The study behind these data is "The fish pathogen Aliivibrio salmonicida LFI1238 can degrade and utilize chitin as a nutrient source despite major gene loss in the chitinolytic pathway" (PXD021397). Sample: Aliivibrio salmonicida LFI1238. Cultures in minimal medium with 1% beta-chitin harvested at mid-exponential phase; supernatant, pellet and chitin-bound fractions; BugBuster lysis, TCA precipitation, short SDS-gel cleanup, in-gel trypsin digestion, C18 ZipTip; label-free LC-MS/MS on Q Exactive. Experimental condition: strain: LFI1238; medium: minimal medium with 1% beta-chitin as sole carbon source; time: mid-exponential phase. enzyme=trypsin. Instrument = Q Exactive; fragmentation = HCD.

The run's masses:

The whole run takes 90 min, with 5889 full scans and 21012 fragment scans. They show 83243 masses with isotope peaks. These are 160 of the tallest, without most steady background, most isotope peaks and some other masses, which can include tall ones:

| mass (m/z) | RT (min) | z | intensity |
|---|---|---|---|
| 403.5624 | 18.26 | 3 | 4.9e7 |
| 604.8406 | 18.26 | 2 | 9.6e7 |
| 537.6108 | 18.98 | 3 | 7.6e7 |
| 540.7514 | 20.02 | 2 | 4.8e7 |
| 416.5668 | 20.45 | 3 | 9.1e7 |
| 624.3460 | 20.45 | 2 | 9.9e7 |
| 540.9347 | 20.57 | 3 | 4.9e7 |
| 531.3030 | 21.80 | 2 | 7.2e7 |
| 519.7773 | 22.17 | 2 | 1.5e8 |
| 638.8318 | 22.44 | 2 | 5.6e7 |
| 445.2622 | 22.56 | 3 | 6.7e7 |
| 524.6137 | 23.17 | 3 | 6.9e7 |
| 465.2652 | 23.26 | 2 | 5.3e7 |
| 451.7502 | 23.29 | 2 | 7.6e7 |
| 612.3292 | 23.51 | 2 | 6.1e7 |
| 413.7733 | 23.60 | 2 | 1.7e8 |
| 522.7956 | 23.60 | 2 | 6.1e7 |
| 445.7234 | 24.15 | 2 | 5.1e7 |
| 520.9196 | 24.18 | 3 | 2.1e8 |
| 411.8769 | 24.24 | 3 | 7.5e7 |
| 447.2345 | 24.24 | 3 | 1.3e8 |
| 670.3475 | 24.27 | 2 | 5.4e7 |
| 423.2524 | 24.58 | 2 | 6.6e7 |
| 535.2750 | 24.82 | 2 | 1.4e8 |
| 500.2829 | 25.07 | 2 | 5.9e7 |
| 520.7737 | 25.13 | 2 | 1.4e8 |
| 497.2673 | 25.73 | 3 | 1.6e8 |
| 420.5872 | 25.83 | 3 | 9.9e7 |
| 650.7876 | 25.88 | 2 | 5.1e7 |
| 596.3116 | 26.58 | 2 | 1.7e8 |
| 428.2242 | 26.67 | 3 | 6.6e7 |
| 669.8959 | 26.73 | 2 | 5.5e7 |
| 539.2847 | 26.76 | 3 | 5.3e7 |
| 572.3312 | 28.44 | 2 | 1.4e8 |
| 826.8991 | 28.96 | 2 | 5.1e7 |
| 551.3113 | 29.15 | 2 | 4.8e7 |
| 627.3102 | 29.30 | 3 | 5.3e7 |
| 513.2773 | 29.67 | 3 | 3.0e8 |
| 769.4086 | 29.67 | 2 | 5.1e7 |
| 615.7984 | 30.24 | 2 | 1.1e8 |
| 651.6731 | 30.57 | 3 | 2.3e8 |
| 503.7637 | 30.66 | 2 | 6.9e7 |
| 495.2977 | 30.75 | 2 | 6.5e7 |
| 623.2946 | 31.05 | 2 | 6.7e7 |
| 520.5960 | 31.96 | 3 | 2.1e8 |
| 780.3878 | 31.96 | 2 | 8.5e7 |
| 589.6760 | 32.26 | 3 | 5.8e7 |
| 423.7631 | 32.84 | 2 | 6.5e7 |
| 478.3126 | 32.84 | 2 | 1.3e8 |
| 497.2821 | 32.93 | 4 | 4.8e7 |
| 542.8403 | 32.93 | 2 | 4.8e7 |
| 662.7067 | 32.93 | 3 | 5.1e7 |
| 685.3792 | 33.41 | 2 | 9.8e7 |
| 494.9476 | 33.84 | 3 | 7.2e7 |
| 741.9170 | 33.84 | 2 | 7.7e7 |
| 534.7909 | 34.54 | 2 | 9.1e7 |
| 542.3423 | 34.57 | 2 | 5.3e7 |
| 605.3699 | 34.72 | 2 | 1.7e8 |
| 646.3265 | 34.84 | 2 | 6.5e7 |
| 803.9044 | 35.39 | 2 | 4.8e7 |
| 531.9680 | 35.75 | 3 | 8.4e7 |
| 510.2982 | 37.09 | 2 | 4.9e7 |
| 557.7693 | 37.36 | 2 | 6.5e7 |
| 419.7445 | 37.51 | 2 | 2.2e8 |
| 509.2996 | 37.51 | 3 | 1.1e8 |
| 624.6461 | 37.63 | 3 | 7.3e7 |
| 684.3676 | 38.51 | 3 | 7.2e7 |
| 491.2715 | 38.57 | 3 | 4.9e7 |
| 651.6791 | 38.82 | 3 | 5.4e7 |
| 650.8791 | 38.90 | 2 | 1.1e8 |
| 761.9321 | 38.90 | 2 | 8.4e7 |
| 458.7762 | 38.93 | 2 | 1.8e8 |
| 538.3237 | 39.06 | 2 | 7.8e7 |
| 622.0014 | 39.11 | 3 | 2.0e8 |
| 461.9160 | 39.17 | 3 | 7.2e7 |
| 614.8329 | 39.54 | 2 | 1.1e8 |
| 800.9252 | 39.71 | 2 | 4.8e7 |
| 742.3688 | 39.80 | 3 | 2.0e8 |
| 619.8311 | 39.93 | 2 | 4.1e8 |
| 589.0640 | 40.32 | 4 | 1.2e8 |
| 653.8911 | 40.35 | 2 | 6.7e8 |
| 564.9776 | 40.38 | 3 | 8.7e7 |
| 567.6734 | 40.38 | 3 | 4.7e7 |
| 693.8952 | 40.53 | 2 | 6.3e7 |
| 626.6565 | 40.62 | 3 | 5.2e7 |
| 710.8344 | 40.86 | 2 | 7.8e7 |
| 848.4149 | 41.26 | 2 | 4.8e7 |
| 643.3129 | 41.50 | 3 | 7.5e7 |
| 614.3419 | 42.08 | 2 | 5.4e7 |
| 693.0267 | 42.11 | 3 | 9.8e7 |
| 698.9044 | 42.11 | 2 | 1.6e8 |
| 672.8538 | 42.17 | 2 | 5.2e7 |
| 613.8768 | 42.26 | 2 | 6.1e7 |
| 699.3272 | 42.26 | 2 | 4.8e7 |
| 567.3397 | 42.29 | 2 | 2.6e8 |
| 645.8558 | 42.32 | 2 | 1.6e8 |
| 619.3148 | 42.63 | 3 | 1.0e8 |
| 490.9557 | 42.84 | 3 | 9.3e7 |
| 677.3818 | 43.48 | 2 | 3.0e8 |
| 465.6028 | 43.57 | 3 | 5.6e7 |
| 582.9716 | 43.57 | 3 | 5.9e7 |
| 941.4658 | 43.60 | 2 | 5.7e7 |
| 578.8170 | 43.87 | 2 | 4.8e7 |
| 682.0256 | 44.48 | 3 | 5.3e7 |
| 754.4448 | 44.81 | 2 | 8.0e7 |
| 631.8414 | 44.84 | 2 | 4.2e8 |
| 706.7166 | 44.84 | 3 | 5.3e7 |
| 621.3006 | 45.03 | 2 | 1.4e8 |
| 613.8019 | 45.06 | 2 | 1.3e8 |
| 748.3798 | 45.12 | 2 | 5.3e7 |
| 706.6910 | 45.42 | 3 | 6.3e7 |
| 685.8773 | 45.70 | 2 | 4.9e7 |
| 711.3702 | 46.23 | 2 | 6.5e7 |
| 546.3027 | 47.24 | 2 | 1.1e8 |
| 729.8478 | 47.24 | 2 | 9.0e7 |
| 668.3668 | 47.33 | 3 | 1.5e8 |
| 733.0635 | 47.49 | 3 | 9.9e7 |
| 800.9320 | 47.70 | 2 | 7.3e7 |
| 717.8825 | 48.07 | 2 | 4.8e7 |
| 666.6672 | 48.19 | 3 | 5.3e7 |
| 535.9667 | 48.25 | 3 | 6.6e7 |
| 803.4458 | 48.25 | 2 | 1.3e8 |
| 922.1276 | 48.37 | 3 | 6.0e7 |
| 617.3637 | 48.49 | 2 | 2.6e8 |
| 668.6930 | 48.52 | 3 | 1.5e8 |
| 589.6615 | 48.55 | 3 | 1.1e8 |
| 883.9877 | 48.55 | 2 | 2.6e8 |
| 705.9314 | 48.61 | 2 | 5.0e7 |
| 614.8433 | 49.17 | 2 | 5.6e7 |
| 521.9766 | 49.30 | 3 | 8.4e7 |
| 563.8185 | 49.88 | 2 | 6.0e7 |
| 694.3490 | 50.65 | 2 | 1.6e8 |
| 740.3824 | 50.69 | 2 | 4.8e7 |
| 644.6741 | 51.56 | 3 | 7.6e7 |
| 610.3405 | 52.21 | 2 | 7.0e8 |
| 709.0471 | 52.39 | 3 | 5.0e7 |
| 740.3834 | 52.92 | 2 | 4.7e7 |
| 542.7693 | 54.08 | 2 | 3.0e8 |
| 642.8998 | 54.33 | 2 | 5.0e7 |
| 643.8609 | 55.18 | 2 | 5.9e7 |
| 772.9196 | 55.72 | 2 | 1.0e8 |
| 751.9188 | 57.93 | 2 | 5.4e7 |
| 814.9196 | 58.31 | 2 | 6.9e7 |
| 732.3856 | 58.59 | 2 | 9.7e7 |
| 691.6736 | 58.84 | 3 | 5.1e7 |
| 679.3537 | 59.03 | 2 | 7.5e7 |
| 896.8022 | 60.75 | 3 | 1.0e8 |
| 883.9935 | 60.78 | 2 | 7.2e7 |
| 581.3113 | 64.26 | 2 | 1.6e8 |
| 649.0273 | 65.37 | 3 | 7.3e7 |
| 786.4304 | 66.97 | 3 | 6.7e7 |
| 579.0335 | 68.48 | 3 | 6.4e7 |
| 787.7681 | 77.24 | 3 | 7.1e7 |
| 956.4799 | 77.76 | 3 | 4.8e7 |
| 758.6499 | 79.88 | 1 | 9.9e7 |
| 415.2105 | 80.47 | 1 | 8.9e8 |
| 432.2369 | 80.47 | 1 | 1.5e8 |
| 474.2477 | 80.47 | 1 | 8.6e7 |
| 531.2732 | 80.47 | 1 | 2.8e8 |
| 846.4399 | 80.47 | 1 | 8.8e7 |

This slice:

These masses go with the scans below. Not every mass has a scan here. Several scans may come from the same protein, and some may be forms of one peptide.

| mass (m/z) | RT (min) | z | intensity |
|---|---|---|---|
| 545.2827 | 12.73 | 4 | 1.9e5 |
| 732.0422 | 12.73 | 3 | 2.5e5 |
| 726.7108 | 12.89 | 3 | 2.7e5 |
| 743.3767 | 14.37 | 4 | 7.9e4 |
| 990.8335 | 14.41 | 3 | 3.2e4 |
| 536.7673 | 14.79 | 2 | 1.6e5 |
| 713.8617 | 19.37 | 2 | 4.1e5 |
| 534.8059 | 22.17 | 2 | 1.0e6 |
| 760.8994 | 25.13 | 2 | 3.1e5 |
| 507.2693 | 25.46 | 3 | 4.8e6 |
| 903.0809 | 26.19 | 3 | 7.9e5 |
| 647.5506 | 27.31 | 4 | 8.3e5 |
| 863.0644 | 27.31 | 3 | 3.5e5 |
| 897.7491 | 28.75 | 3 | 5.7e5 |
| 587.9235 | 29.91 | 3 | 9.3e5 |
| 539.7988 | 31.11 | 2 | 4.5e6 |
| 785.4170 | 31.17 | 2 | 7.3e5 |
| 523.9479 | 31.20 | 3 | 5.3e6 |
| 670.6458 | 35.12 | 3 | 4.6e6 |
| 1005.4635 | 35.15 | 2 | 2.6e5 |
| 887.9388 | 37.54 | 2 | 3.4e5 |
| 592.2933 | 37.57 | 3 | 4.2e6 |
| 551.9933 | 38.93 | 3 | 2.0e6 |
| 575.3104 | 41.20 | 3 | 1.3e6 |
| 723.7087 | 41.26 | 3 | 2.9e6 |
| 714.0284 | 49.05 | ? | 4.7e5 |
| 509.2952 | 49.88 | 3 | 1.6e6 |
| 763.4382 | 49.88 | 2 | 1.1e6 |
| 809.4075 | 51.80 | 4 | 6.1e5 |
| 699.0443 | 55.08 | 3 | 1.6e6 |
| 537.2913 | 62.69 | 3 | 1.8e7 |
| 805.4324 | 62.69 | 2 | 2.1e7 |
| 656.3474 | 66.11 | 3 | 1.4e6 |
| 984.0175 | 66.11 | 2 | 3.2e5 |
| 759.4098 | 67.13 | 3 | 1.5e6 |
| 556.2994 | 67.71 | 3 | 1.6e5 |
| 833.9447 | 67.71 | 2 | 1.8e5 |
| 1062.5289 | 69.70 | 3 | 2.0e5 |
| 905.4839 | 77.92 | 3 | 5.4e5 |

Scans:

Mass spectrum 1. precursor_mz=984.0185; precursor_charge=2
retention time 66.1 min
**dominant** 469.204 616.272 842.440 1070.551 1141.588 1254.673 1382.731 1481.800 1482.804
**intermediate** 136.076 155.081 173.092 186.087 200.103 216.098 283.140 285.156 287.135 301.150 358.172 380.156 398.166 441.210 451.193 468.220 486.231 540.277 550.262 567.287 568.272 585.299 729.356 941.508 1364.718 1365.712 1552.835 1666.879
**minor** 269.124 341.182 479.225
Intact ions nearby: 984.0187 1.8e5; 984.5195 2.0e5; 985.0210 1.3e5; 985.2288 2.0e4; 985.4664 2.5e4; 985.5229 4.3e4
Peptide: GAATNAVQIAEVLIRDYY
Confidence in the match: 99%
Alternative assignments: n/a
Protein: Aspartate-semialdehyde dehydrogenase (asd, B6EIW4)
Fragment ions:
imm Y	136.08
internal AT-H2O	155.08
internal AT	173.09
internal NA	186.09
b3	200.10
internal TN	216.10
internal ATN-H2O	269.12
b4-H2O	283.14
internal NAV	285.16
internal ATN	287.14
b4	301.15
internal AATN	358.17
b5-NH3	398.17
b6-H2O	468.22
b6-NH3	469.20
b6	486.23
b7-H2O	567.29
b7-NH3	568.27
b7	585.30
y4	616.27
y5	729.36
y6	842.44
y7	941.51
y8	1070.55
y9	1141.59
y10	1254.67
y11-H2O	1364.72
y11-NH3	1365.71
y11	1382.73
y12	1481.80
y12 isotope	1482.80
y13	1552.84
y14	1666.88

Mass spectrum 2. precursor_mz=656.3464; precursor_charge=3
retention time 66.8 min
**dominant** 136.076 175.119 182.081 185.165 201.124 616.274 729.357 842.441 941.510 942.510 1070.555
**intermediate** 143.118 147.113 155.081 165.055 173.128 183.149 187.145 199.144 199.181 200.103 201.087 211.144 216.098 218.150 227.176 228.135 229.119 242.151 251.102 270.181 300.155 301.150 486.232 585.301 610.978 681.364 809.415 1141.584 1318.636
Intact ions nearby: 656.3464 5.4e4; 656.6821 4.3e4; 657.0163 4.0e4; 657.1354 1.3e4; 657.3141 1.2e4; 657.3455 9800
Same neutral mass as scan 1, at another charge. Shared peaks include scan 1's b6, b7, y4, y5, y6, y7, y8 and y9.
Peptide: GAATNAVQIAEVLIRDYY
Confidence in the match: 99%
Alternative assignments: n/a
Protein: Aspartate-semialdehyde dehydrogenase (asd, B6EIW4)
Fragment ions:
imm Y	136.08
y1	182.08
internal LI-CO	199.18
b3	200.10
internal AE	201.09
internal EV-CO	201.12
internal TN	216.10
internal LI	227.18
internal VQ	228.14
internal EV	229.12
internal QI	242.15
internal AEV	300.16
b4	301.15
b6	486.23
b7	585.30
y4	616.27
y5	729.36
b9-NH3	809.42
y6	842.44
y7	941.51
y7 isotope	942.51
y8	1070.56
y9	1141.58

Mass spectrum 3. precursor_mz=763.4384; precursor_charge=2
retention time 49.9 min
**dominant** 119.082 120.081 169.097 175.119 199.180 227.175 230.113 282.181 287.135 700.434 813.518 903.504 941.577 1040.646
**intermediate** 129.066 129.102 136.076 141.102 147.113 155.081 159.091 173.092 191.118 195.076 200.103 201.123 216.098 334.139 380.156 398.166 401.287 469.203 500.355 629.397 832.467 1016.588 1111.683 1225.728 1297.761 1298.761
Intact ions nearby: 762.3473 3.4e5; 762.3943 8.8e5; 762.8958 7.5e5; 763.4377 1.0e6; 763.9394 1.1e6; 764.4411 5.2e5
Against scan 2, the neutral mass is about 441.16 Da lighter. Recurring here: that scan's b3. Shifted by that mass: scan 2's y4 to 175.12 (y1 here), y6 to 401.29 (y3 here), y7 to 500.36 (y4 here), y8 to 629.40 (y5 here), y9 to 700.43 (y6 here).
Peptide: GAATNAVQIAEVLIR
Confidence in the match: 99%
Alternative assignments: n/a
Protein: Aspartate-semialdehyde dehydrogenase (asd, B6EIW4)
Fragment ions:
b2	129.07
y1	175.12
b3	200.10
internal ATN	287.14
b5-NH3	398.17
y3	401.29
b6-NH3	469.20
y4	500.36
y5	629.40
y6	700.43
y7	813.52
y8	941.58
y9	1040.65
y10	1111.68
y11	1225.73
Likely also present: TQPALLATSVALWR, charge 2, m/z 763.94; its peaks: b2 230.11, y7 832.47, y8 903.50, y9 1016.59, y12 1297.76

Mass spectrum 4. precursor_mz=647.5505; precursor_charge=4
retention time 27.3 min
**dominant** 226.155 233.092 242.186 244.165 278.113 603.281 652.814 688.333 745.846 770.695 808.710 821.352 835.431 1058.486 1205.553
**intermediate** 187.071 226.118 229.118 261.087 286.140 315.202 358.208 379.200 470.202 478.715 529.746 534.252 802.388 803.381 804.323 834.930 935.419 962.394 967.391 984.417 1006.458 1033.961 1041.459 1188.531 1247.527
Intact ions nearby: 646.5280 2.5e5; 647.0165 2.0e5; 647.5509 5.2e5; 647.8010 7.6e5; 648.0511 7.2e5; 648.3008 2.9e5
Peptide: YNSGRDQYLDAVFGEDRNENPK
Confidence in the match: 99%
Alternative assignments: n/a
Protein: Multifunctional fusion protein (msrA, B6EQ87)
Fragment ions:
internal DA	187.07
y2-H2O	226.16
internal LD	229.12
y2	244.17
b2-NH3	261.09
b2	278.11
internal DAV	286.14
y3	358.21
y6^2	379.20
y9^2	529.75
y10^2	603.28
y11^2	652.81
y12^2	688.33
y13^2	745.85
y20^3	770.70
y14^2	802.39
b7-NH3	804.32
y21^3	808.71
b7	821.35
b8-NH3	967.39
b8	984.42
y9-NH3	1041.46
y9	1058.49
y10-NH3	1188.53
y10	1205.55

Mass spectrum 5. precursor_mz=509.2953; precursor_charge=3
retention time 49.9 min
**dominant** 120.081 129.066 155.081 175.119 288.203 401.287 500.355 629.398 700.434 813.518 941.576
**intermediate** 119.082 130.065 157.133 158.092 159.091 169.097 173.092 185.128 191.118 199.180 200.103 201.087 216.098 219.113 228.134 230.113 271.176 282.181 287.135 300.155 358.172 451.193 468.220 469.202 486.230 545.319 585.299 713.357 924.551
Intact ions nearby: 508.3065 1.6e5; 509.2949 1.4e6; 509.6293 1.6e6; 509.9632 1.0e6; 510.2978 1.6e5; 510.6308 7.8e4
Same neutral mass as scan 3, at another charge and at about the same time. Shared peaks include scan 3's b3, y1, y3, y4, y5, y6, y7 and y8.
Peptide: GAATNAVQIAEVLIR
Confidence in the match: 99%
Alternative assignments: n/a
Protein: Aspartate-semialdehyde dehydrogenase (asd, B6EIW4)
Fragment ions:
b2	129.07
internal AT-H2O	155.08
internal IA-CO	157.13
y1-NH3	158.09
internal AT	173.09
y1	175.12
internal IA	185.13
b3	200.10
internal AE	201.09
internal TN	216.10
internal VQ	228.13
y2-NH3	271.18
internal ATN	287.14
y2	288.20
internal AEV	300.16
internal AATN	358.17
y3	401.29
b6-H2O	468.22
b6-NH3	469.20
b6	486.23
y4	500.36
b7	585.30
y5	629.40
y6	700.43
b8	713.36
y7	813.52
y8-NH3	924.55
y8	941.58

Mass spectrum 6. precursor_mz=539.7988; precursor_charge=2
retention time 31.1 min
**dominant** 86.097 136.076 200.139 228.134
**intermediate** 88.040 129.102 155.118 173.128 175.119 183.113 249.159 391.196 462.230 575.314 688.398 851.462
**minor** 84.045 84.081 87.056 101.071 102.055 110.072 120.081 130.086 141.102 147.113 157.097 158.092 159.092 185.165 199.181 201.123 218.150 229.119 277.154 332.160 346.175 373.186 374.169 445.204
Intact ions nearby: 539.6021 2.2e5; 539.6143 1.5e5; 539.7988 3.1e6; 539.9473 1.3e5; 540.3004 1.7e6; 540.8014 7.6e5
Peptide: NLYLLASER
Confidence in the match: 99%
Alternative assignments: n/a
Protein: Aspartate-semialdehyde dehydrogenase (asd, B6EIW4)
Fragment ions:
imm E-H2O	84.05
imm L/I	86.10
a1	87.06
imm E	102.06
imm Y	136.08
y1-NH3	158.09
y1	175.12
a2	200.14
b2	228.13
internal LY-CO	249.16
internal LY	277.15
b3-H2O	373.19
b3-NH3	374.17
b3	391.20
y4-NH3	445.20
y4	462.23
y5	575.31
b6	688.40
y7	851.46

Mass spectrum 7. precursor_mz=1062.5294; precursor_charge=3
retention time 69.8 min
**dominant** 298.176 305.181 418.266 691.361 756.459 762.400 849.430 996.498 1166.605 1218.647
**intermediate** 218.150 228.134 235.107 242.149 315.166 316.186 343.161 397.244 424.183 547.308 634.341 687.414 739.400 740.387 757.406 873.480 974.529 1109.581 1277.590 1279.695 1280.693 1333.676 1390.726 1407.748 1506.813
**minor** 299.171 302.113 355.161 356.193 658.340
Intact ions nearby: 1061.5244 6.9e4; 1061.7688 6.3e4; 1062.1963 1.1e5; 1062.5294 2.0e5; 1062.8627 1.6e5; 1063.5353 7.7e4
Peptide: TLTVENVEEFDWSQVQLGLFSAGSELSAK picked at isotope +1
Confidence in the match: 99%
Alternative assignments: n/a
Protein: Aspartate-semialdehyde dehydrogenase (asd, B6EIW4)
Fragment ions:
y2	218.15
internal QV	228.13
internal FS	235.11
internal QL	242.15
b3-H2O	298.18
internal QLG	299.17
internal DW	302.11
y3	305.18
internal SQV	315.17
b3	316.19
internal VEN	343.16
internal QVQ	356.19
b4-H2O	397.24
y4	418.27
y5	547.31
y6	634.34
b6	658.34
y7	691.36
b7-H2O	739.40
b7-NH3	740.39
b7	757.41
y8	762.40
y9	849.43
y10	996.50
y11	1109.58
y12	1166.61
b11	1277.59
y13	1279.70
y13 isotope	1280.69
y14-NH3	1390.73
y14	1407.75
y15	1506.81

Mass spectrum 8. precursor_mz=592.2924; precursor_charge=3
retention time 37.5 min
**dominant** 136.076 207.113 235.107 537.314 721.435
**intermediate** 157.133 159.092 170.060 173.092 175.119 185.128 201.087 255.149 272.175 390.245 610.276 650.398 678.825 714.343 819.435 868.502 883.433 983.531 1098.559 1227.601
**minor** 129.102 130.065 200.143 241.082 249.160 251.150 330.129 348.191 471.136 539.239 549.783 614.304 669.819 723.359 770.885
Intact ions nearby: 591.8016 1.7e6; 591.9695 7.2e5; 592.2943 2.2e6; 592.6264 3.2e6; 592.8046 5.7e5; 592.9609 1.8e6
Peptide: AYIAEEDDFALFSKR
Confidence in the match: 99%
Alternative assignments: n/a
Protein: Multifunctional fusion protein (msrA, B6EQ87)
Fragment ions:
imm Y	136.08
internal IA-CO	157.13
internal AE-CO	173.09
y1	175.12
internal IA	185.13
internal AE	201.09
a2	207.11
b2	235.11
internal AEE	330.13
b3	348.19
y3	390.25
y4	537.31
y9^2	549.78
y10^2	614.30
y5	650.40
y11-H2O^2	669.82
y11^2	678.83
y12^2	714.34
y6	721.44
y13^2	770.89
y7	868.50
y8	983.53
y9	1098.56
y10	1227.60

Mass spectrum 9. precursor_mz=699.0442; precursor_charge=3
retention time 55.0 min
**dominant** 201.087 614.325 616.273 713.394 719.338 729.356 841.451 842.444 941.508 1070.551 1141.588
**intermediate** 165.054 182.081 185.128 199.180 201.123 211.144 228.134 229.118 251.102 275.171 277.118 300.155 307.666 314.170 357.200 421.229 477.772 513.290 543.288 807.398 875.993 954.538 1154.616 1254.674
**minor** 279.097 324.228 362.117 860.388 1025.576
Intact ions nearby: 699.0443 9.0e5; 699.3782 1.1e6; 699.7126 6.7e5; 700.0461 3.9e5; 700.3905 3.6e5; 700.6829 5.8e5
Relative to scan 1, the neutral mass is about 128.09 Da heavier. Recurring here: that scan's y4, y5, y6, y7, y8, y9 and y10. Moved by the same mass: that scan's b6 to 614.33 (b7 here), b7 to 713.39 (b8 here).
Peptide: KGAATNAVQIAEVLIRDYY
Confidence in the match: 99%
Alternative assignments: n/a
Protein: Aspartate-semialdehyde dehydrogenase (asd, B6EIW4)
Fragment ions:
y1	182.08
internal IA	185.13
internal AE	201.09
internal EV-CO	201.12
internal VQ	228.13
internal EV	229.12
internal DY-CO	251.10
internal DY	279.10
internal AEV	300.16
b7^2	307.67
internal IAE	314.17
b8^2	357.20
b9^2	421.23
b10^2	477.77
b11^2	513.29
b6	543.29
b7	614.33
y4	616.27
b8	713.39
y5	729.36
b9	841.45
y6	842.44
b17^2	875.99
y7	941.51
b10	954.54
b11	1025.58
y8	1070.55
y9	1141.59
b12	1154.62
y10	1254.67

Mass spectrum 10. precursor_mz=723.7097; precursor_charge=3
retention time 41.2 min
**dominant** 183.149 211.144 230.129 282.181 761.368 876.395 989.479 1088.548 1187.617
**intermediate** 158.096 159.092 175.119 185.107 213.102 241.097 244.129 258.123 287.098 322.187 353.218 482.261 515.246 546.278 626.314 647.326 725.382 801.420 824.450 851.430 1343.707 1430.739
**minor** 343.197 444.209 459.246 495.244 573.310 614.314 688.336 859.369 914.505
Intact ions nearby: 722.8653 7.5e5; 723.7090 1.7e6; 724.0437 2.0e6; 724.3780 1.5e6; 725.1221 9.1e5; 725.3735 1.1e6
Peptide: WAPIAAESGVVVIDNTSHFR
Confidence in the match: 99%
Alternative assignments: n/a
Protein: Aspartate-semialdehyde dehydrogenase (asd, B6EIW4)
Fragment ions:
imm W	159.09
y1	175.12
internal PI-CO	183.15
internal PI	211.14
y3^2	230.13
internal SGV	244.13
b2	258.12
internal API	282.18
y2	322.19
internal SGVV	343.20
internal APIA	353.22
internal IDNT	444.21
y3	459.25
internal PIAAE	482.26
y8^2	495.24
y4	546.28
y5	647.33
y6	761.37
y16^2	851.43
y7-NH3	859.37
y7	876.40
y8	989.48
y9	1088.55
y10	1187.62
y12	1343.71
y13	1430.74

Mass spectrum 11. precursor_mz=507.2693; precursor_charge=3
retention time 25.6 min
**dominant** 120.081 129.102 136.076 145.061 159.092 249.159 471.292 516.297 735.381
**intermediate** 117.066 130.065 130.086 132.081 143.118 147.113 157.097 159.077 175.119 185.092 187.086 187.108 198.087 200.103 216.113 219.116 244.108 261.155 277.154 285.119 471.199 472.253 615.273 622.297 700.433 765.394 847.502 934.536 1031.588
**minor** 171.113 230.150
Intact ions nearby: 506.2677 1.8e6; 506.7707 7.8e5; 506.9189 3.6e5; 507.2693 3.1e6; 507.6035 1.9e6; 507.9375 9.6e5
Peptide: SGTGWPSFTKPINK
Confidence in the match: 99%
Alternative assignments: n/a
Protein: Multifunctional fusion protein (msrA, B6EQ87)
Fragment ions:
a2	117.07
imm F	120.08
y1-H2O	129.10
y1-NH3	130.09
b2	145.06
y1	147.11
internal PS-CO	157.10
internal GT	159.08
imm W	159.09
internal PS	185.09
internal GW-CO	216.11
internal TK	230.15
internal GW	244.11
y2	261.16
b4-H2O	285.12
b5-H2O	471.20
y4	471.29
y9^2	516.30
y6	700.43
y7	847.50
y8	934.54
y9	1031.59

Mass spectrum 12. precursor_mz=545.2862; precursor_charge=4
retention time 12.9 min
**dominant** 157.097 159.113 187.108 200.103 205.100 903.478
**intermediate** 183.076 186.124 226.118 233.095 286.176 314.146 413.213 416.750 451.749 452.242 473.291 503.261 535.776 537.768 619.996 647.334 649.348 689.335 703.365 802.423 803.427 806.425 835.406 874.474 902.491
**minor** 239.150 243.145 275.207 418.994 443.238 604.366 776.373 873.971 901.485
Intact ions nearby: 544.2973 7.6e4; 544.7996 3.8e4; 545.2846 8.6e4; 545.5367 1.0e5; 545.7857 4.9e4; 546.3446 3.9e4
Peptide: TMAQNVKPYNKPSDSEIKK
Confidence in the match: 90%
Alternative assignments: n/a
Protein: Multifunctional fusion protein (msrA, B6EQ87)
Fragment ions:
a2	205.10
b2	233.10
y2	275.21
internal AQN	314.15
internal AQNV	413.21
y8-H2O^2	443.24
y8^2	452.24
internal KPYN	503.26
y5	604.37
y17^3	649.35
y12^2	703.37
y7	806.43
y15^2	873.97
y15^2 isotope	874.47
y8	903.48

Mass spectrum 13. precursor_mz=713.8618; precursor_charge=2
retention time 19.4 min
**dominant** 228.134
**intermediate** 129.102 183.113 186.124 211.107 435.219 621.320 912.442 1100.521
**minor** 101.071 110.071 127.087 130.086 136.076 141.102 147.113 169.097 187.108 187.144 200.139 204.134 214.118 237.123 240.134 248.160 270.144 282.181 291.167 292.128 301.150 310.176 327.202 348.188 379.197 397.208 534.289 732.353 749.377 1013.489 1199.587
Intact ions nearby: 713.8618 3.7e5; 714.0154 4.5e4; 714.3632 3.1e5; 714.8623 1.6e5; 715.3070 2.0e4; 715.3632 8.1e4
Peptide: INVSTYQSVSGSGK
Confidence in the match: 99%
Alternative assignments: n/a
Protein: Aspartate-semialdehyde dehydrogenase (asd, B6EIW4)
Fragment ions:
imm Q	101.07
y1-H2O	129.10
y1-NH3	130.09
imm Y	136.08
y1	147.11
y2-H2O	186.12
y2-NH3	187.11
a2	200.14
y2	204.13
b2-NH3	211.11
internal NV	214.12
b2	228.13
y3	291.17
internal YQ	292.13
internal NVS	301.15
b3-NH3	310.18
b3	327.20
y4	348.19
b4-NH3	397.21
y5	435.22
y6	534.29
y7	621.32
y8-NH3	732.35
y8	749.38
y9	912.44
y10	1013.49
y11	1100.52
y12	1199.59

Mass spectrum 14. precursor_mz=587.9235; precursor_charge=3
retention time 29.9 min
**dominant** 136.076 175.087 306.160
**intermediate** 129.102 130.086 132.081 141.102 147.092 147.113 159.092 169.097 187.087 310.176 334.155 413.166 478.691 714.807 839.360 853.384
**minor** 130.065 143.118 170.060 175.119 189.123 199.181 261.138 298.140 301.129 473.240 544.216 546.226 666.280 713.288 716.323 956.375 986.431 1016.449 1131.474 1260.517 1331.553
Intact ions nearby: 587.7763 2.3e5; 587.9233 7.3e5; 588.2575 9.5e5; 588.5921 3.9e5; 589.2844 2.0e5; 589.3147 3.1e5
Peptide: FWPAEDYHQDYYK
Confidence in the match: 98%
Alternative assignments: n/a
Protein: Multifunctional fusion protein (msrA, B6EQ87)
Fragment ions:
y1-H2O	129.10
y1-NH3	130.09
imm Y	136.08
internal PA-CO	141.10
y1	147.11
imm W	159.09
internal PA	169.10
internal PAE	298.14
internal YH	301.13
a2	306.16
y2	310.18
b2	334.16
internal PAED	413.17
y3	473.24
internal DYHQ	544.22
y10^2	666.28
internal PAEDYH	713.29
y11^2	714.81
y5	716.32
y6	853.38
y7	1016.45
y8	1131.47
y9	1260.52
y10	1331.55

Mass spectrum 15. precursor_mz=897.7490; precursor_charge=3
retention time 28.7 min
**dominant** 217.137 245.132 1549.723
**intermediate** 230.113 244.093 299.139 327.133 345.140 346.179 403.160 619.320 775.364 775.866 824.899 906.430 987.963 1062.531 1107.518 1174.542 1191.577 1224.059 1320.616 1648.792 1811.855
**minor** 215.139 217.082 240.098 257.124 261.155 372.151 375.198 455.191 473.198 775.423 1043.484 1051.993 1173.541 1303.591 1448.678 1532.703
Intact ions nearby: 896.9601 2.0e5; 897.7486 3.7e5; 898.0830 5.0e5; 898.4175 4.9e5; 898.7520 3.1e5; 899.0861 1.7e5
Peptide: MLTDQQYYVTQEEGTERPFNNK
Confidence in the match: 99%
Alternative assignments: n/a
Protein: Multifunctional fusion protein (msrA, B6EQ87)
Fragment ions:
internal LT	215.14
internal TD	217.08
a2	217.14
internal TQ	230.11
internal DQ	244.09
b2	245.13
internal QQ	257.12
y2	261.16
internal YY-CO	299.14
internal YY	327.13
internal TDQ	345.14
b3	346.18
internal DQQ	372.15
y3	375.20
internal QYY	455.19
internal TDQQ	473.20
y5	619.32
y13^2	775.36
y6	775.42
y13^2 isotope	775.87
y14^2	824.90
y15^2	906.43
y16^2	987.96
y17-NH3^2	1043.48
y17^2	1051.99
y9	1062.53
y19^2	1173.54
y10-NH3	1174.54
y10	1191.58
y20^2	1224.06
y11-NH3	1303.59
y11	1320.62
y12	1448.68
y13-NH3	1532.70
y13	1549.72
y14	1648.79
y15	1811.86

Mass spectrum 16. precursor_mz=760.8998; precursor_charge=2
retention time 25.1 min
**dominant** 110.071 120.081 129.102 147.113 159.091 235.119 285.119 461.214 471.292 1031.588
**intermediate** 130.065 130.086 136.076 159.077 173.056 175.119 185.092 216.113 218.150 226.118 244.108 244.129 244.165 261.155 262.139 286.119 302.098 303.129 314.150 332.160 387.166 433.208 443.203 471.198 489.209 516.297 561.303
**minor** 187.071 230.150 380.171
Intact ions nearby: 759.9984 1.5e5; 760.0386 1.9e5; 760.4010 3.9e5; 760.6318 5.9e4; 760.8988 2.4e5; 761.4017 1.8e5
Peptide: SGTGWPSFTKPINK picked at isotope +1
Confidence in the match: 90%
Alternative assignments: n/a
Protein: Multifunctional fusion protein (msrA, B6EQ87)
Fragment ions:
imm F	120.08
y1-H2O	129.10
y1-NH3	130.09
y1	147.11
internal GT	159.08
imm W	159.09
internal PS	185.09
internal GW-CO	216.11
internal TK	230.15
internal GW	244.11
y2-NH3	244.13
y2	261.16
b4-H2O	285.12
b4	303.13
internal PSF-H2O	314.15
internal PSF	332.16
internal PSFT	433.21
a5	461.21
b5-H2O	471.20
y4	471.29
b5	489.21
y9^2	516.30
internal PSFTK	561.30
y9	1031.59

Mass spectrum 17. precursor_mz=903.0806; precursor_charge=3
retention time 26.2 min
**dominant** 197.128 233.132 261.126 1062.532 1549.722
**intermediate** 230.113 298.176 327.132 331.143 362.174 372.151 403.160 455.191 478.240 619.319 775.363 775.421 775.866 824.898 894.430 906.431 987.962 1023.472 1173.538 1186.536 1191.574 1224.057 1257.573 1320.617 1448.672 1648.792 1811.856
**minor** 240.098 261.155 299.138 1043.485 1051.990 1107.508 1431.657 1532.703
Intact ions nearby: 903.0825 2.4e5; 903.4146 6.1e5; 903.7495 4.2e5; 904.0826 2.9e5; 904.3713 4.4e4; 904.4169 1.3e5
Against scan 15, this peptide measures about 15.99 Da heavier. The peaks in common include that scan's y13^2, y14, y14^2, y15, y15^2, y16^2, y17^2 and y19^2. Shifted by that mass: that scan's b2 to 261.13, b3 to 362.17.
Peptide: M(+15.99)LTDQQYYVTQEEGTERPFNNK
Confidence in the match: 99%
Alternative assignments: n/a
Protein: Multifunctional fusion protein (msrA, B6EQ87)
Fragment ions:
b2-CH4SO	197.13
internal TQ	230.11
a2	233.13
b2	261.13
y2	261.16
b3-CH4SO	298.18
internal YY-CO	299.14
internal YY	327.13
b3	362.17
internal DQQ	372.15
internal QYY	455.19
y5	619.32
y13^2	775.36
y6	775.42
y13^2 isotope	775.87
y14^2	824.90
y15^2	906.43
y16^2	987.96
y17-NH3^2	1043.49
y17^2	1051.99
y9	1062.53
y18-NH3^2	1107.51
y19^2	1173.54
y10	1191.57
y11	1320.62
y12-NH3	1431.66
y12	1448.67
y13-NH3	1532.70
y13	1549.72
y14	1648.79
y15	1811.86

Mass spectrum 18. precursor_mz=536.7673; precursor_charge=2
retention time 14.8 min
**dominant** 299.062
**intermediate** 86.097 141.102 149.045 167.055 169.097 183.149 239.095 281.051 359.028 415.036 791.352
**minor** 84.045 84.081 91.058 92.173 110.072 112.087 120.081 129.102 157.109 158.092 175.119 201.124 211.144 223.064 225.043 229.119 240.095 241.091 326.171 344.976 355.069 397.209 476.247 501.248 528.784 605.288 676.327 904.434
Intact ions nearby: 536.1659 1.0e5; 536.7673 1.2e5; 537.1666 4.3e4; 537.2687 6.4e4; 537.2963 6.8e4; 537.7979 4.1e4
Peptide: APIDAEEATR
Confidence in the match: 99%
Alternative assignments: n/a
Protein: Aspartate-semialdehyde dehydrogenase (asd, B6EIW4)
Fragment ions:
imm E-H2O	84.05
imm L/I	86.10
imm R-NH3	112.09
a2	141.10
y1-H2O	157.11
y1-NH3	158.09
b2	169.10
y1	175.12
internal PID	326.17
b4	397.21
y4	476.25
y9^2	501.25
y5	605.29
y6	676.33
y7	791.35
y8	904.43

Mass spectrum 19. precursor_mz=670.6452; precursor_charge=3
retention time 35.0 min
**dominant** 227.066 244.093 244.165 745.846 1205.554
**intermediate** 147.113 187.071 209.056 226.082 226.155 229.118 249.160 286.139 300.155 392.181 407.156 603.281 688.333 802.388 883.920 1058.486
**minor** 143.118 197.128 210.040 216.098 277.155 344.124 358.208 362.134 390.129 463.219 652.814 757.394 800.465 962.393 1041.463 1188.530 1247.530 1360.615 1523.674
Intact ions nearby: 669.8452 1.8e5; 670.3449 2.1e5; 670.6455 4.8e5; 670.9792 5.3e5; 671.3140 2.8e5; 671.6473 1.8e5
Against scan 4, this peptide measures about 577.26 Da lighter. The peaks in common include scan 4's y3, y9, y10, y10^2, y11^2, y12^2, y13^2 and y14^2. Shifted by that mass: scan 4's b7 to 244.09 (b2 here), b8 to 407.16 (b3 here).
Peptide: DQYLDAVFGEDRNENPK
Confidence in the match: 99%
Alternative assignments: n/a
Protein: Multifunctional fusion protein (msrA, B6EQ87)
Fragment ions:
y1	147.11
internal DA	187.07
a2	216.10
b2-H2O	226.08
y2-H2O	226.16
b2-NH3	227.07
internal LD	229.12
b2	244.09
y2	244.17
internal YL-CO	249.16
internal YL	277.16
internal DAV	286.14
internal LDA	300.16
y3	358.21
b3-NH3	390.13
internal YLD	392.18
b3	407.16
internal YLDA	463.22
y10^2	603.28
y11^2	652.81
y12^2	688.33
y13^2	745.85
y6	757.39
y14^2	802.39
y15^2	883.92
y9-NH3	1041.46
y9	1058.49
y10-NH3	1188.53
y10	1205.55
b13	1523.67

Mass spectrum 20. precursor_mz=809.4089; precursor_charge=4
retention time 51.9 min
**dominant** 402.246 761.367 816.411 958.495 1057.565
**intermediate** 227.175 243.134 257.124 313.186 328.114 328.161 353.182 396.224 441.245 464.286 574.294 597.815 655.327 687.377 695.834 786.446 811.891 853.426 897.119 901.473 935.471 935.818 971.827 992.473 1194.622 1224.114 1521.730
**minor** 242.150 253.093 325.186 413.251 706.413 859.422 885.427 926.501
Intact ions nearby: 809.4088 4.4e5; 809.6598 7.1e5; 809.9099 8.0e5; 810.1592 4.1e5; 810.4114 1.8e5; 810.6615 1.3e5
Peptide: unassigned

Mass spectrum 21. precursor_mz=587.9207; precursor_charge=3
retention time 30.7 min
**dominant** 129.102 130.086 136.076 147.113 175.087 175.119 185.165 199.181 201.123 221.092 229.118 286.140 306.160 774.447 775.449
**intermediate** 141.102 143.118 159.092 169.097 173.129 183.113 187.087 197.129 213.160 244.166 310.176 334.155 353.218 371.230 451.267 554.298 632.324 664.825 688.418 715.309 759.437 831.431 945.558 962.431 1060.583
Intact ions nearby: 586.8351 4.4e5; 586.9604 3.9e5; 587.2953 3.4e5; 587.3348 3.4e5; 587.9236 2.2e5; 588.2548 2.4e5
The same precursor as scan 14. The peaks in common include that scan's b2, y1 and y2.
Peptide: FWPAEDYHQDYYK
Confidence in the match: 90%
Alternative assignments: n/a
Protein: Multifunctional fusion protein (msrA, B6EQ87)
Fragment ions:
y1-H2O	129.10
y1-NH3	130.09
imm Y	136.08
y1	147.11
imm W	159.09
a2	306.16
y2	310.18
b2	334.16

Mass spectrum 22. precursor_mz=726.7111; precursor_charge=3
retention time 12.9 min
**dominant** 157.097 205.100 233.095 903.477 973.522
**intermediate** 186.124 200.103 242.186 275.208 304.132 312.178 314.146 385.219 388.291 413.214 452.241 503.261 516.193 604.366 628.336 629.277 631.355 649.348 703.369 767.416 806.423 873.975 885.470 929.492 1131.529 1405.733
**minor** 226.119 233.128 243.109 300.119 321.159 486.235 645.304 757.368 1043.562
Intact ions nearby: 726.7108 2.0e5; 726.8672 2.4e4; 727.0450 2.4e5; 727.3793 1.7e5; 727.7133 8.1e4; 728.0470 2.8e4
The same neutral mass as scan 12, in a different charge state and at about the same time. The peaks in common include scan 12's y2, y5, y7, y8, y8^2, y12^2, y15^2 and y17^3.
Peptide: TMAQNVKPYNKPSDSEIKK
Confidence in the match: 99%
Alternative assignments: n/a
Protein: Multifunctional fusion protein (msrA, B6EQ87)
Fragment ions:
internal AQ	200.10
a2	205.10
b2	233.10
internal IK	242.19
internal QN	243.11
y2	275.21
internal PSD	300.12
b3	304.13
internal AQN	314.15
y3	388.29
internal AQNV	413.21
y8^2	452.24
internal KPYN	503.26
internal PSDSE	516.19
y5	604.37
internal PSDSEI	629.28
b6	645.30
y17^3	649.35
y12^2	703.37
y13^2	767.42
y7	806.42
y15^2	873.98
y8-H2O	885.47
y8	903.48
y16-NH3^2	929.49
y17^2	973.52
y12	1405.73

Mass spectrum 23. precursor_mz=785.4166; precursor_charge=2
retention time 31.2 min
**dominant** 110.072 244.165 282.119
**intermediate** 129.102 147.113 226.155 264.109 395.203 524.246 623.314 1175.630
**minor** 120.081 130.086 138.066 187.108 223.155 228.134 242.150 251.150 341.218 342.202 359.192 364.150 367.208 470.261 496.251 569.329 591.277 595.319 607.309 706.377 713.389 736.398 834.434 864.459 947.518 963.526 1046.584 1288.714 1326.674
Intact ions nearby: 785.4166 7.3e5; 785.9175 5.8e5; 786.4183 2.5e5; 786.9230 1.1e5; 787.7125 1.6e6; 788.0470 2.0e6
Peptide: SGHIEVIQVTFDPK
Confidence in the match: 99%
Alternative assignments: n/a
Protein: Multifunctional fusion protein (msrA, B6EQ87)
Fragment ions:
imm H	110.07
imm F	120.08
y1-H2O	129.10
y1-NH3	130.09
y1	147.11
internal HI-CO	223.16
y2-H2O	226.16
internal QV	228.13
internal IQ	242.15
y2	244.17
internal HI	251.15
b3-H2O	264.11
b3	282.12
internal VIQ	341.22
internal IEV	342.20
y3	359.19
internal TFD	364.15
a4	367.21
b4	395.20
internal EVIQ	470.26
a5	496.25
b5	524.25
a6	595.32
y5	607.31
b6	623.31
y6	706.38
y12^2	713.39
b7	736.40
y7	834.43
b8	864.46
y8	947.52
b9	963.53
y9	1046.58
y10	1175.63
y11	1288.71
b12	1326.67

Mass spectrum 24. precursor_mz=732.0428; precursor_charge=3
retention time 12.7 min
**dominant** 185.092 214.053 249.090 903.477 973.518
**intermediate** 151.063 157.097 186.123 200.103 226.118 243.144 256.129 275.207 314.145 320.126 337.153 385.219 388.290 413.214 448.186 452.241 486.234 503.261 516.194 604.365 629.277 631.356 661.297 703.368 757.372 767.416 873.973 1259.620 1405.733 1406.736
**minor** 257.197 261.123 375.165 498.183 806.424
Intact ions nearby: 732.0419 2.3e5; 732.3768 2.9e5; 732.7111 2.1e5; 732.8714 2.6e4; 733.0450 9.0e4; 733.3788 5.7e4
Compared with scan 12, this peptide measures about 15.99 Da heavier. The peaks in common include scan 12's y2, y5, y7, y8, y8^2, y12^2 and y15^2. Moved by the same mass: scan 12's b2 to 249.09.
Peptide: TM(+15.99)AQNVKPYNKPSDSEIKK
Confidence in the match: 99%
Alternative assignments: n/a
Protein: Multifunctional fusion protein (msrA, B6EQ87)
Fragment ions:
b2-CH4SO	185.09
internal AQ	200.10
internal NK	243.14
b2	249.09
b3-CH4SO	256.13
y2-H2O	257.20
internal PY	261.12
y2	275.21
internal AQN	314.15
b3	320.13
internal PYN	375.17
y3	388.29
internal AQNV	413.21
b4	448.19
y8^2	452.24
internal KPYN	503.26
internal PSDSE	516.19
y5	604.37
internal PSDSEI	629.28
b6	661.30
y12^2	703.37
y13^2	767.42
y7	806.42
y15^2	873.97
y8	903.48
y17^2	973.52
y12	1405.73
y12 isotope	1406.74

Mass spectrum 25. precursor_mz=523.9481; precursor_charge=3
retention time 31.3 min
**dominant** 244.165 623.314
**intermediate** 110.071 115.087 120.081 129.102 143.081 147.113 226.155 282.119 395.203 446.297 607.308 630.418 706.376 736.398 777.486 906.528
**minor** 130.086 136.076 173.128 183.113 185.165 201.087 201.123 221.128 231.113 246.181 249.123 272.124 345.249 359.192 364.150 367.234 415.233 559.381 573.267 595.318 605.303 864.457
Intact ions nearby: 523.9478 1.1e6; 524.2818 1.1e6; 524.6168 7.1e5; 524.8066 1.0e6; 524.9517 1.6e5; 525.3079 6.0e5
The same neutral mass as scan 23, in a different charge state and at about the same time. Recurring here: scan 23's b6, b7, b8, y1, y2, y3, y5 and y6.
Peptide: SGHIEVIQVTFDPK
Confidence in the match: 99%
Alternative assignments: n/a
Protein: Multifunctional fusion protein (msrA, B6EQ87)
Fragment ions:
imm H	110.07
imm F	120.08
y1-H2O	129.10
y1-NH3	130.09
y1	147.11
internal VT-CO	173.13
internal VT-H2O	183.11
internal VT	201.12
internal TF-CO	221.13
y2-H2O	226.16
internal TF-H2O	231.11
y2	244.17
internal TF	249.12
b3	282.12
y3	359.19
internal TFD	364.15
b4	395.20
a6	595.32
b6-H2O	605.30
y5	607.31
b6	623.31
y6	706.38
b7	736.40
b8	864.46
Likely also present: AAEFAITVVK, charge 2, m/z 524.81; its peaks: b2 143.08, y2 246.18, b3 272.12, y3 345.25, y4 446.30, y5 559.38, y6 630.42, y7 777.49, y8 906.53

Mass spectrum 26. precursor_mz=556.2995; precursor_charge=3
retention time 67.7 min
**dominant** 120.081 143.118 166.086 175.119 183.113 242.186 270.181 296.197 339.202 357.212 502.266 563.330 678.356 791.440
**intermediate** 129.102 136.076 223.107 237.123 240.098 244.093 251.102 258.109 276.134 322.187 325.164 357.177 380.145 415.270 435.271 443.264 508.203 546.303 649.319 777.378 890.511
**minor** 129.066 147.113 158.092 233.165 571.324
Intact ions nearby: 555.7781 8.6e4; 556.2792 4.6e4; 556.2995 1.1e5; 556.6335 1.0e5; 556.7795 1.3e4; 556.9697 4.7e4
Peptide: (+57.02)-IVSYEQVLDQLFR
Confidence in the match: 75%
Alternative assignments: n/a
Protein: Multifunctional fusion protein (msrA, B6EQ87), if the peptide is right
Fragment ions:
imm F	120.08
imm Y	136.08
a1	143.12
y1-NH3	158.09
y1	175.12
internal SY-CO	223.11
internal EQ-H2O	240.10
a2	242.19
internal DQ	244.09
internal SY	251.10
internal EQ	258.11
b2	270.18
y2	322.19
b3-H2O	339.20
internal EQV	357.18
b3	357.21
internal SYE	380.15
y3	435.27
b4-H2O	502.27
internal SYEQ	508.20
y4-NH3	546.30
y4	563.33
b5	649.32
y5	678.36
b6	777.38
y6	791.44
y7	890.51

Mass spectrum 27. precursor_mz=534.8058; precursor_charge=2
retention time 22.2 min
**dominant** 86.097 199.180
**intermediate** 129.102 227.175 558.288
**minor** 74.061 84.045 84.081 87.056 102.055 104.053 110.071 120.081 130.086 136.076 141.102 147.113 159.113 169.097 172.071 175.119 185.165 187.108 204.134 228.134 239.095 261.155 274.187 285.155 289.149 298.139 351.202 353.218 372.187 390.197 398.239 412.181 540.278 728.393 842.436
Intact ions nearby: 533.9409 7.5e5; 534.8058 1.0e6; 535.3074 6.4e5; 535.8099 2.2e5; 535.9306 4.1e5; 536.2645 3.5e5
Peptide: LLNGLPAENK
Confidence in the match: 99%
Alternative assignments: n/a
Protein: Aspartate-semialdehyde dehydrogenase (asd, B6EIW4)
Fragment ions:
imm E-H2O	84.05
imm K-NH3	84.08
imm L/I	86.10
imm N	87.06
imm E	102.06
y1-H2O	129.10
y1-NH3	130.09
internal PA-CO	141.10
y1	147.11
internal PA	169.10
internal NG	172.07
a2	199.18
b2	227.18
internal LN	228.13
y2	261.16
internal LNG	285.16
internal PAE	298.14
y3-H2O	372.19
y3	390.20
b4	398.24
internal PAEN	412.18
y5-H2O	540.28
y5	558.29
y7	728.39
y8	842.44

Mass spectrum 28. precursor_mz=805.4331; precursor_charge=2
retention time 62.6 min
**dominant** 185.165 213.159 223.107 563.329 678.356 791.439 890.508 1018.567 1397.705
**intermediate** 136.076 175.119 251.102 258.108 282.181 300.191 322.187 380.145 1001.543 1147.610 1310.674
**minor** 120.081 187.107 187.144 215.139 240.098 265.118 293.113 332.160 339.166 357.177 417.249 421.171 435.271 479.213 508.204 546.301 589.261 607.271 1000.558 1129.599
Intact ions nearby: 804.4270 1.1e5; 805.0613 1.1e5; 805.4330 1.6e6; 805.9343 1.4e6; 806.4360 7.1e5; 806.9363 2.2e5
Peptide: IVSYEQVLDQLFR
Confidence in the match: 99%
Alternative assignments: n/a
Protein: Multifunctional fusion protein (msrA, B6EQ87)
Fragment ions:
imm F	120.08
imm Y	136.08
y1	175.12
a2	185.17
internal VS	187.11
b2	213.16
internal SY-CO	223.11
internal EQ-H2O	240.10
internal SY	251.10
internal EQ	258.11
internal YE-CO	265.12
b3-H2O	282.18
internal YE	293.11
b3	300.19
y2	322.19
internal EQV-H2O	339.17
internal EQV	357.18
internal SYE	380.15
internal YEQ	421.17
y3	435.27
internal VSYE	479.21
internal SYEQ	508.20
y4-NH3	546.30
y4	563.33
y5	678.36
y6	791.44
y7	890.51
y8-H2O	1000.56
y8-NH3	1001.54
y8	1018.57
y9-H2O	1129.60
y9	1147.61
y10	1310.67
y11	1397.71

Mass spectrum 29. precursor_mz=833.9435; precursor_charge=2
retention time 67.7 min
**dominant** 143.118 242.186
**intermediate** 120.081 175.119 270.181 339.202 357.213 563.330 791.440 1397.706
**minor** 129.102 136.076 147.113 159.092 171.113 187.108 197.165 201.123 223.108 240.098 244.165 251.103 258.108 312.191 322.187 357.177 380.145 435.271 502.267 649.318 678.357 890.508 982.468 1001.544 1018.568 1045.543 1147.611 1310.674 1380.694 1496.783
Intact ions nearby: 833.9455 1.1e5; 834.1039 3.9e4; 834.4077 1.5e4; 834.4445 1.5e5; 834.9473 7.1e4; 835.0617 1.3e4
Relative to scan 28, the neutral mass is about 57.02 Da heavier. The peaks in common include scan 28's y4, y5, y6, y7, y8, y9, y10 and y11. Shifted by that mass: scan 28's b2 to 270.18, b3 to 357.21.
Peptide: (+57.02)-IVSYEQVLDQLFR
Confidence in the match: 85%
Alternative assignments: n/a
Protein: Multifunctional fusion protein (msrA, B6EQ87)
Fragment ions:
imm F	120.08
imm Y	136.08
a1	143.12
b1	171.11
y1	175.12
internal VS	187.11
internal SY-CO	223.11
internal EQ-H2O	240.10
a2	242.19
internal SY	251.10
internal EQ	258.11
b2	270.18
y2	322.19
b3-H2O	339.20
internal EQV	357.18
b3	357.21
internal SYE	380.15
y3	435.27
b4-H2O	502.27
y4	563.33
b5	649.32
y5	678.36
y6	791.44
y7	890.51
y8-NH3	1001.54
y8	1018.57
y9	1147.61
y10	1310.67
y11	1397.71
y12	1496.78

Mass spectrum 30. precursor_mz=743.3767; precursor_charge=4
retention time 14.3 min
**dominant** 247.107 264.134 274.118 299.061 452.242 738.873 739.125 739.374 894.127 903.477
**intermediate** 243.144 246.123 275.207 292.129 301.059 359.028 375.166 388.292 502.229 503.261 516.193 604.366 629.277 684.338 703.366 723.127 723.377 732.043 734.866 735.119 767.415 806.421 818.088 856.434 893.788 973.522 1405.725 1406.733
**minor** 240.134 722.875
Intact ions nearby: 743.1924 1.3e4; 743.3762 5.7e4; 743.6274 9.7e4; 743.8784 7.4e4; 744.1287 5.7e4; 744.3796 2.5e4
Compared with scan 24, the neutral mass is about 776.37 Da heavier. Shared peaks include that scan's y5, y7, y8, y8^2, y12, y12^2, y13^2 and y17^2.
Peptide: QYIDEKTM(+15.99)AQNVKPYNKPSDSEIKK
Confidence in the match: 90%
Alternative assignments: n/a
Protein: Multifunctional fusion protein (msrA, B6EQ87)
Fragment ions:
internal NK	243.14
a2	264.13
b2-H2O	274.12
y2	275.21
b2	292.13
internal PYN	375.17
y3	388.29
y8^2	452.24
b4-H2O	502.23
internal KPYN	503.26
internal PSDSE	516.19
y5	604.37
internal PSDSEI	629.28
y12^2	703.37
y19^3	732.04
precursor-H2O^4	738.87
precursor-NH3^4	739.13
precursor-NH3^4 isotope	739.37
y13^2	767.42
y7	806.42
y23^3	893.79
y23^3 isotope	894.13
y8	903.48
y17^2	973.52
y12	1405.73
y12 isotope	1406.73

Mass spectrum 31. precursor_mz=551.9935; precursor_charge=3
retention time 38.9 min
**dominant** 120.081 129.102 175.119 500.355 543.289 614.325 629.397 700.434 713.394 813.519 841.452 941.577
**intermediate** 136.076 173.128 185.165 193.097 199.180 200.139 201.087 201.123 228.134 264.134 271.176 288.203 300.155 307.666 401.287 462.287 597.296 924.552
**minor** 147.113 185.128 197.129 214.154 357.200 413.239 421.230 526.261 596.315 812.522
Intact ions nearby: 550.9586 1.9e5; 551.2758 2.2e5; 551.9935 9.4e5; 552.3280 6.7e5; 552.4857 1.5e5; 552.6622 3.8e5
Against scan 5, this peptide measures about 128.09 Da heavier. Shared peaks include that scan's y1, y2, y3, y4, y5, y6, y7 and y8. Shifted by that mass: scan 5's b6 to 614.33 (b7 here), b7 to 713.39 (b8 here), b8 to 841.45 (b9 here).
Peptide: KGAATNAVQIAEVLIR
Confidence in the match: 99%
Alternative assignments: n/a
Protein: Aspartate-semialdehyde dehydrogenase (asd, B6EIW4)
Fragment ions:
b3-H2O^2	120.08
y1	175.12
internal IA	185.13
internal VQ-CO	200.14
internal AE	201.09
internal VQ	228.13
y2-NH3	271.18
y2	288.20
internal AEV	300.16
b7^2	307.67
b8^2	357.20
y3	401.29
internal IAEV	413.24
b9^2	421.23
y8-H2O^2	462.29
y4	500.36
b6-NH3	526.26
b6	543.29
b7-H2O	596.32
b7-NH3	597.30
b7	614.33
y5	629.40
y6	700.43
b8	713.39
y7	813.52
b9	841.45
y8-NH3	924.55
y8	941.58

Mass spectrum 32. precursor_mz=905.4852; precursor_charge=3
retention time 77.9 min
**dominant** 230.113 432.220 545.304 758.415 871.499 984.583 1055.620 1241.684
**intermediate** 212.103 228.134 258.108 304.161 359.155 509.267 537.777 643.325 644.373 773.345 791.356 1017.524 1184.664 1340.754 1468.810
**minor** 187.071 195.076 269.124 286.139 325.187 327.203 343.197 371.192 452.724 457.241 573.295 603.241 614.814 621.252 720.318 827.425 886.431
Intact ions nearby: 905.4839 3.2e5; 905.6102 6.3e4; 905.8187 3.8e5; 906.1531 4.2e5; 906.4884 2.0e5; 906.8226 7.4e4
Peptide: TQEFDVAILGATGAVGEAIINVLQER
Confidence in the match: 99%
Alternative assignments: n/a
Protein: Aspartate-semialdehyde dehydrogenase (asd, B6EIW4)
Fragment ions:
internal GE	187.07
b2-H2O	212.10
internal IN	228.13
b2	230.11
internal QE	258.11
internal DVA	286.14
y2	304.16
internal INV	327.20
internal LGAT	343.20
b3	359.16
internal LQE	371.19
y3	432.22
y4	545.30
b5-H2O	603.24
b5	621.25
y5	644.37
b6	720.32
y6	758.42
b7-H2O	773.35
b7	791.36
y7	871.50
b8-H2O	886.43
y8	984.58
b9	1017.52
y9	1055.62
y10	1184.66
y11	1241.68
y12	1340.75
y14	1468.81

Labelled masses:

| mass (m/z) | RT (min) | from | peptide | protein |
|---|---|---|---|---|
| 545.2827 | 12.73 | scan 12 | TMAQNVKPYNKPSDSEIKK | msrA |
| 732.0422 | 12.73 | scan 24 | TM(+15.99)AQNVKPYNKPSDSEIKK | msrA |
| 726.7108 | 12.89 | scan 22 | TMAQNVKPYNKPSDSEIKK | msrA |
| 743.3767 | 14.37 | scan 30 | QYIDEKTM(+15.99)AQNVKPYNKPSDSEIKK | msrA |
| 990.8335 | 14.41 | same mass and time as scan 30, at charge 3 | QYIDEKTM(+15.99)AQNVKPYNKPSDSEIKK | msrA |
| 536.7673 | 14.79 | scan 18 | APIDAEEATR | asd |
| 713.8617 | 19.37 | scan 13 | INVSTYQSVSGSGK | asd |
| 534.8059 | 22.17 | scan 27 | LLNGLPAENK | asd |
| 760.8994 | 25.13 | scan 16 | SGTGWPSFTKPINK picked at isotope +1 | msrA |
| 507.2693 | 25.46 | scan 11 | SGTGWPSFTKPINK | msrA |
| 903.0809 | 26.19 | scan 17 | M(+15.99)LTDQQYYVTQEEGTERPFNNK | msrA |
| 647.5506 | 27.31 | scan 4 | YNSGRDQYLDAVFGEDRNENPK | msrA |
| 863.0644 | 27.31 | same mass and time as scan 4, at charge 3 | YNSGRDQYLDAVFGEDRNENPK | msrA |
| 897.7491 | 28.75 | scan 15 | MLTDQQYYVTQEEGTERPFNNK | msrA |
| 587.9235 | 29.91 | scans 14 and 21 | FWPAEDYHQDYYK | msrA |
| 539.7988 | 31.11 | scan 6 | NLYLLASER | asd |
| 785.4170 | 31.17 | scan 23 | SGHIEVIQVTFDPK | msrA |
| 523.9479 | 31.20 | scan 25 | SGHIEVIQVTFDPK | msrA |
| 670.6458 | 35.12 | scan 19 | DQYLDAVFGEDRNENPK | msrA |
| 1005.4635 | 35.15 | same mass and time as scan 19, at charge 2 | DQYLDAVFGEDRNENPK | msrA |
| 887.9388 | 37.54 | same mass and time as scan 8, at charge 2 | AYIAEEDDFALFSKR | msrA |
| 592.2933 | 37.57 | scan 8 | AYIAEEDDFALFSKR | msrA |
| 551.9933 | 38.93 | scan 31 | KGAATNAVQIAEVLIR | asd |
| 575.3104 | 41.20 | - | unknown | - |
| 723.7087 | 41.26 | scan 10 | WAPIAAESGVVVIDNTSHFR | asd |
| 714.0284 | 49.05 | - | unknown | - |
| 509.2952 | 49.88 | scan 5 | GAATNAVQIAEVLIR | asd |
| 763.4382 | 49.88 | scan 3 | GAATNAVQIAEVLIR | asd |
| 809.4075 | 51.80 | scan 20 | unknown | - |
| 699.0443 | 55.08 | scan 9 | KGAATNAVQIAEVLIRDYY | asd |
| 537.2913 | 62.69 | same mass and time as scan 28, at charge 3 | IVSYEQVLDQLFR | msrA |
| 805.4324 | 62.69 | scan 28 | IVSYEQVLDQLFR | msrA |
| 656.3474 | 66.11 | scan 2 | GAATNAVQIAEVLIRDYY | asd |
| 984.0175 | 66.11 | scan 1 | GAATNAVQIAEVLIRDYY | asd |
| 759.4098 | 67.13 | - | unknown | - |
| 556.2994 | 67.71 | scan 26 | (+57.02)-IVSYEQVLDQLFR (uncertain) | msrA, if the peptide is right |
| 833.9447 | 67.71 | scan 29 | (+57.02)-IVSYEQVLDQLFR | msrA |
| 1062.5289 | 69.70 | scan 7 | TLTVENVEEFDWSQVQLGLFSAGSELSAK picked at isotope +1 | asd |
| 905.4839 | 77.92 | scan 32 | TQEFDVAILGATGAVGEAIINVLQER | asd |

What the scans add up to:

- Scans 1, 2, 3, 5, 6, 7, 9, 10, 13, 18, 27, 31 and 32: 11 peptides of Aspartate-semialdehyde dehydrogenase (asd, B6EIW4). These scans cover residues 2-27, 33-41, 53-101, 153-166, 179-188, 255-264 and 319-337 of its 337 residues.
- Scans 4, 8, 11, 12, 14, 15, 16, 17, 19, 21, 22, 23, 24, 25, 28, 29 and 30: 10 peptides of Multifunctional fusion protein (msrA, B6EQ87). These scans cover residues 87-113, 173-185, 196-217, 221-267 and 295-323 of its 381 residues. Scan 26 may belong here too.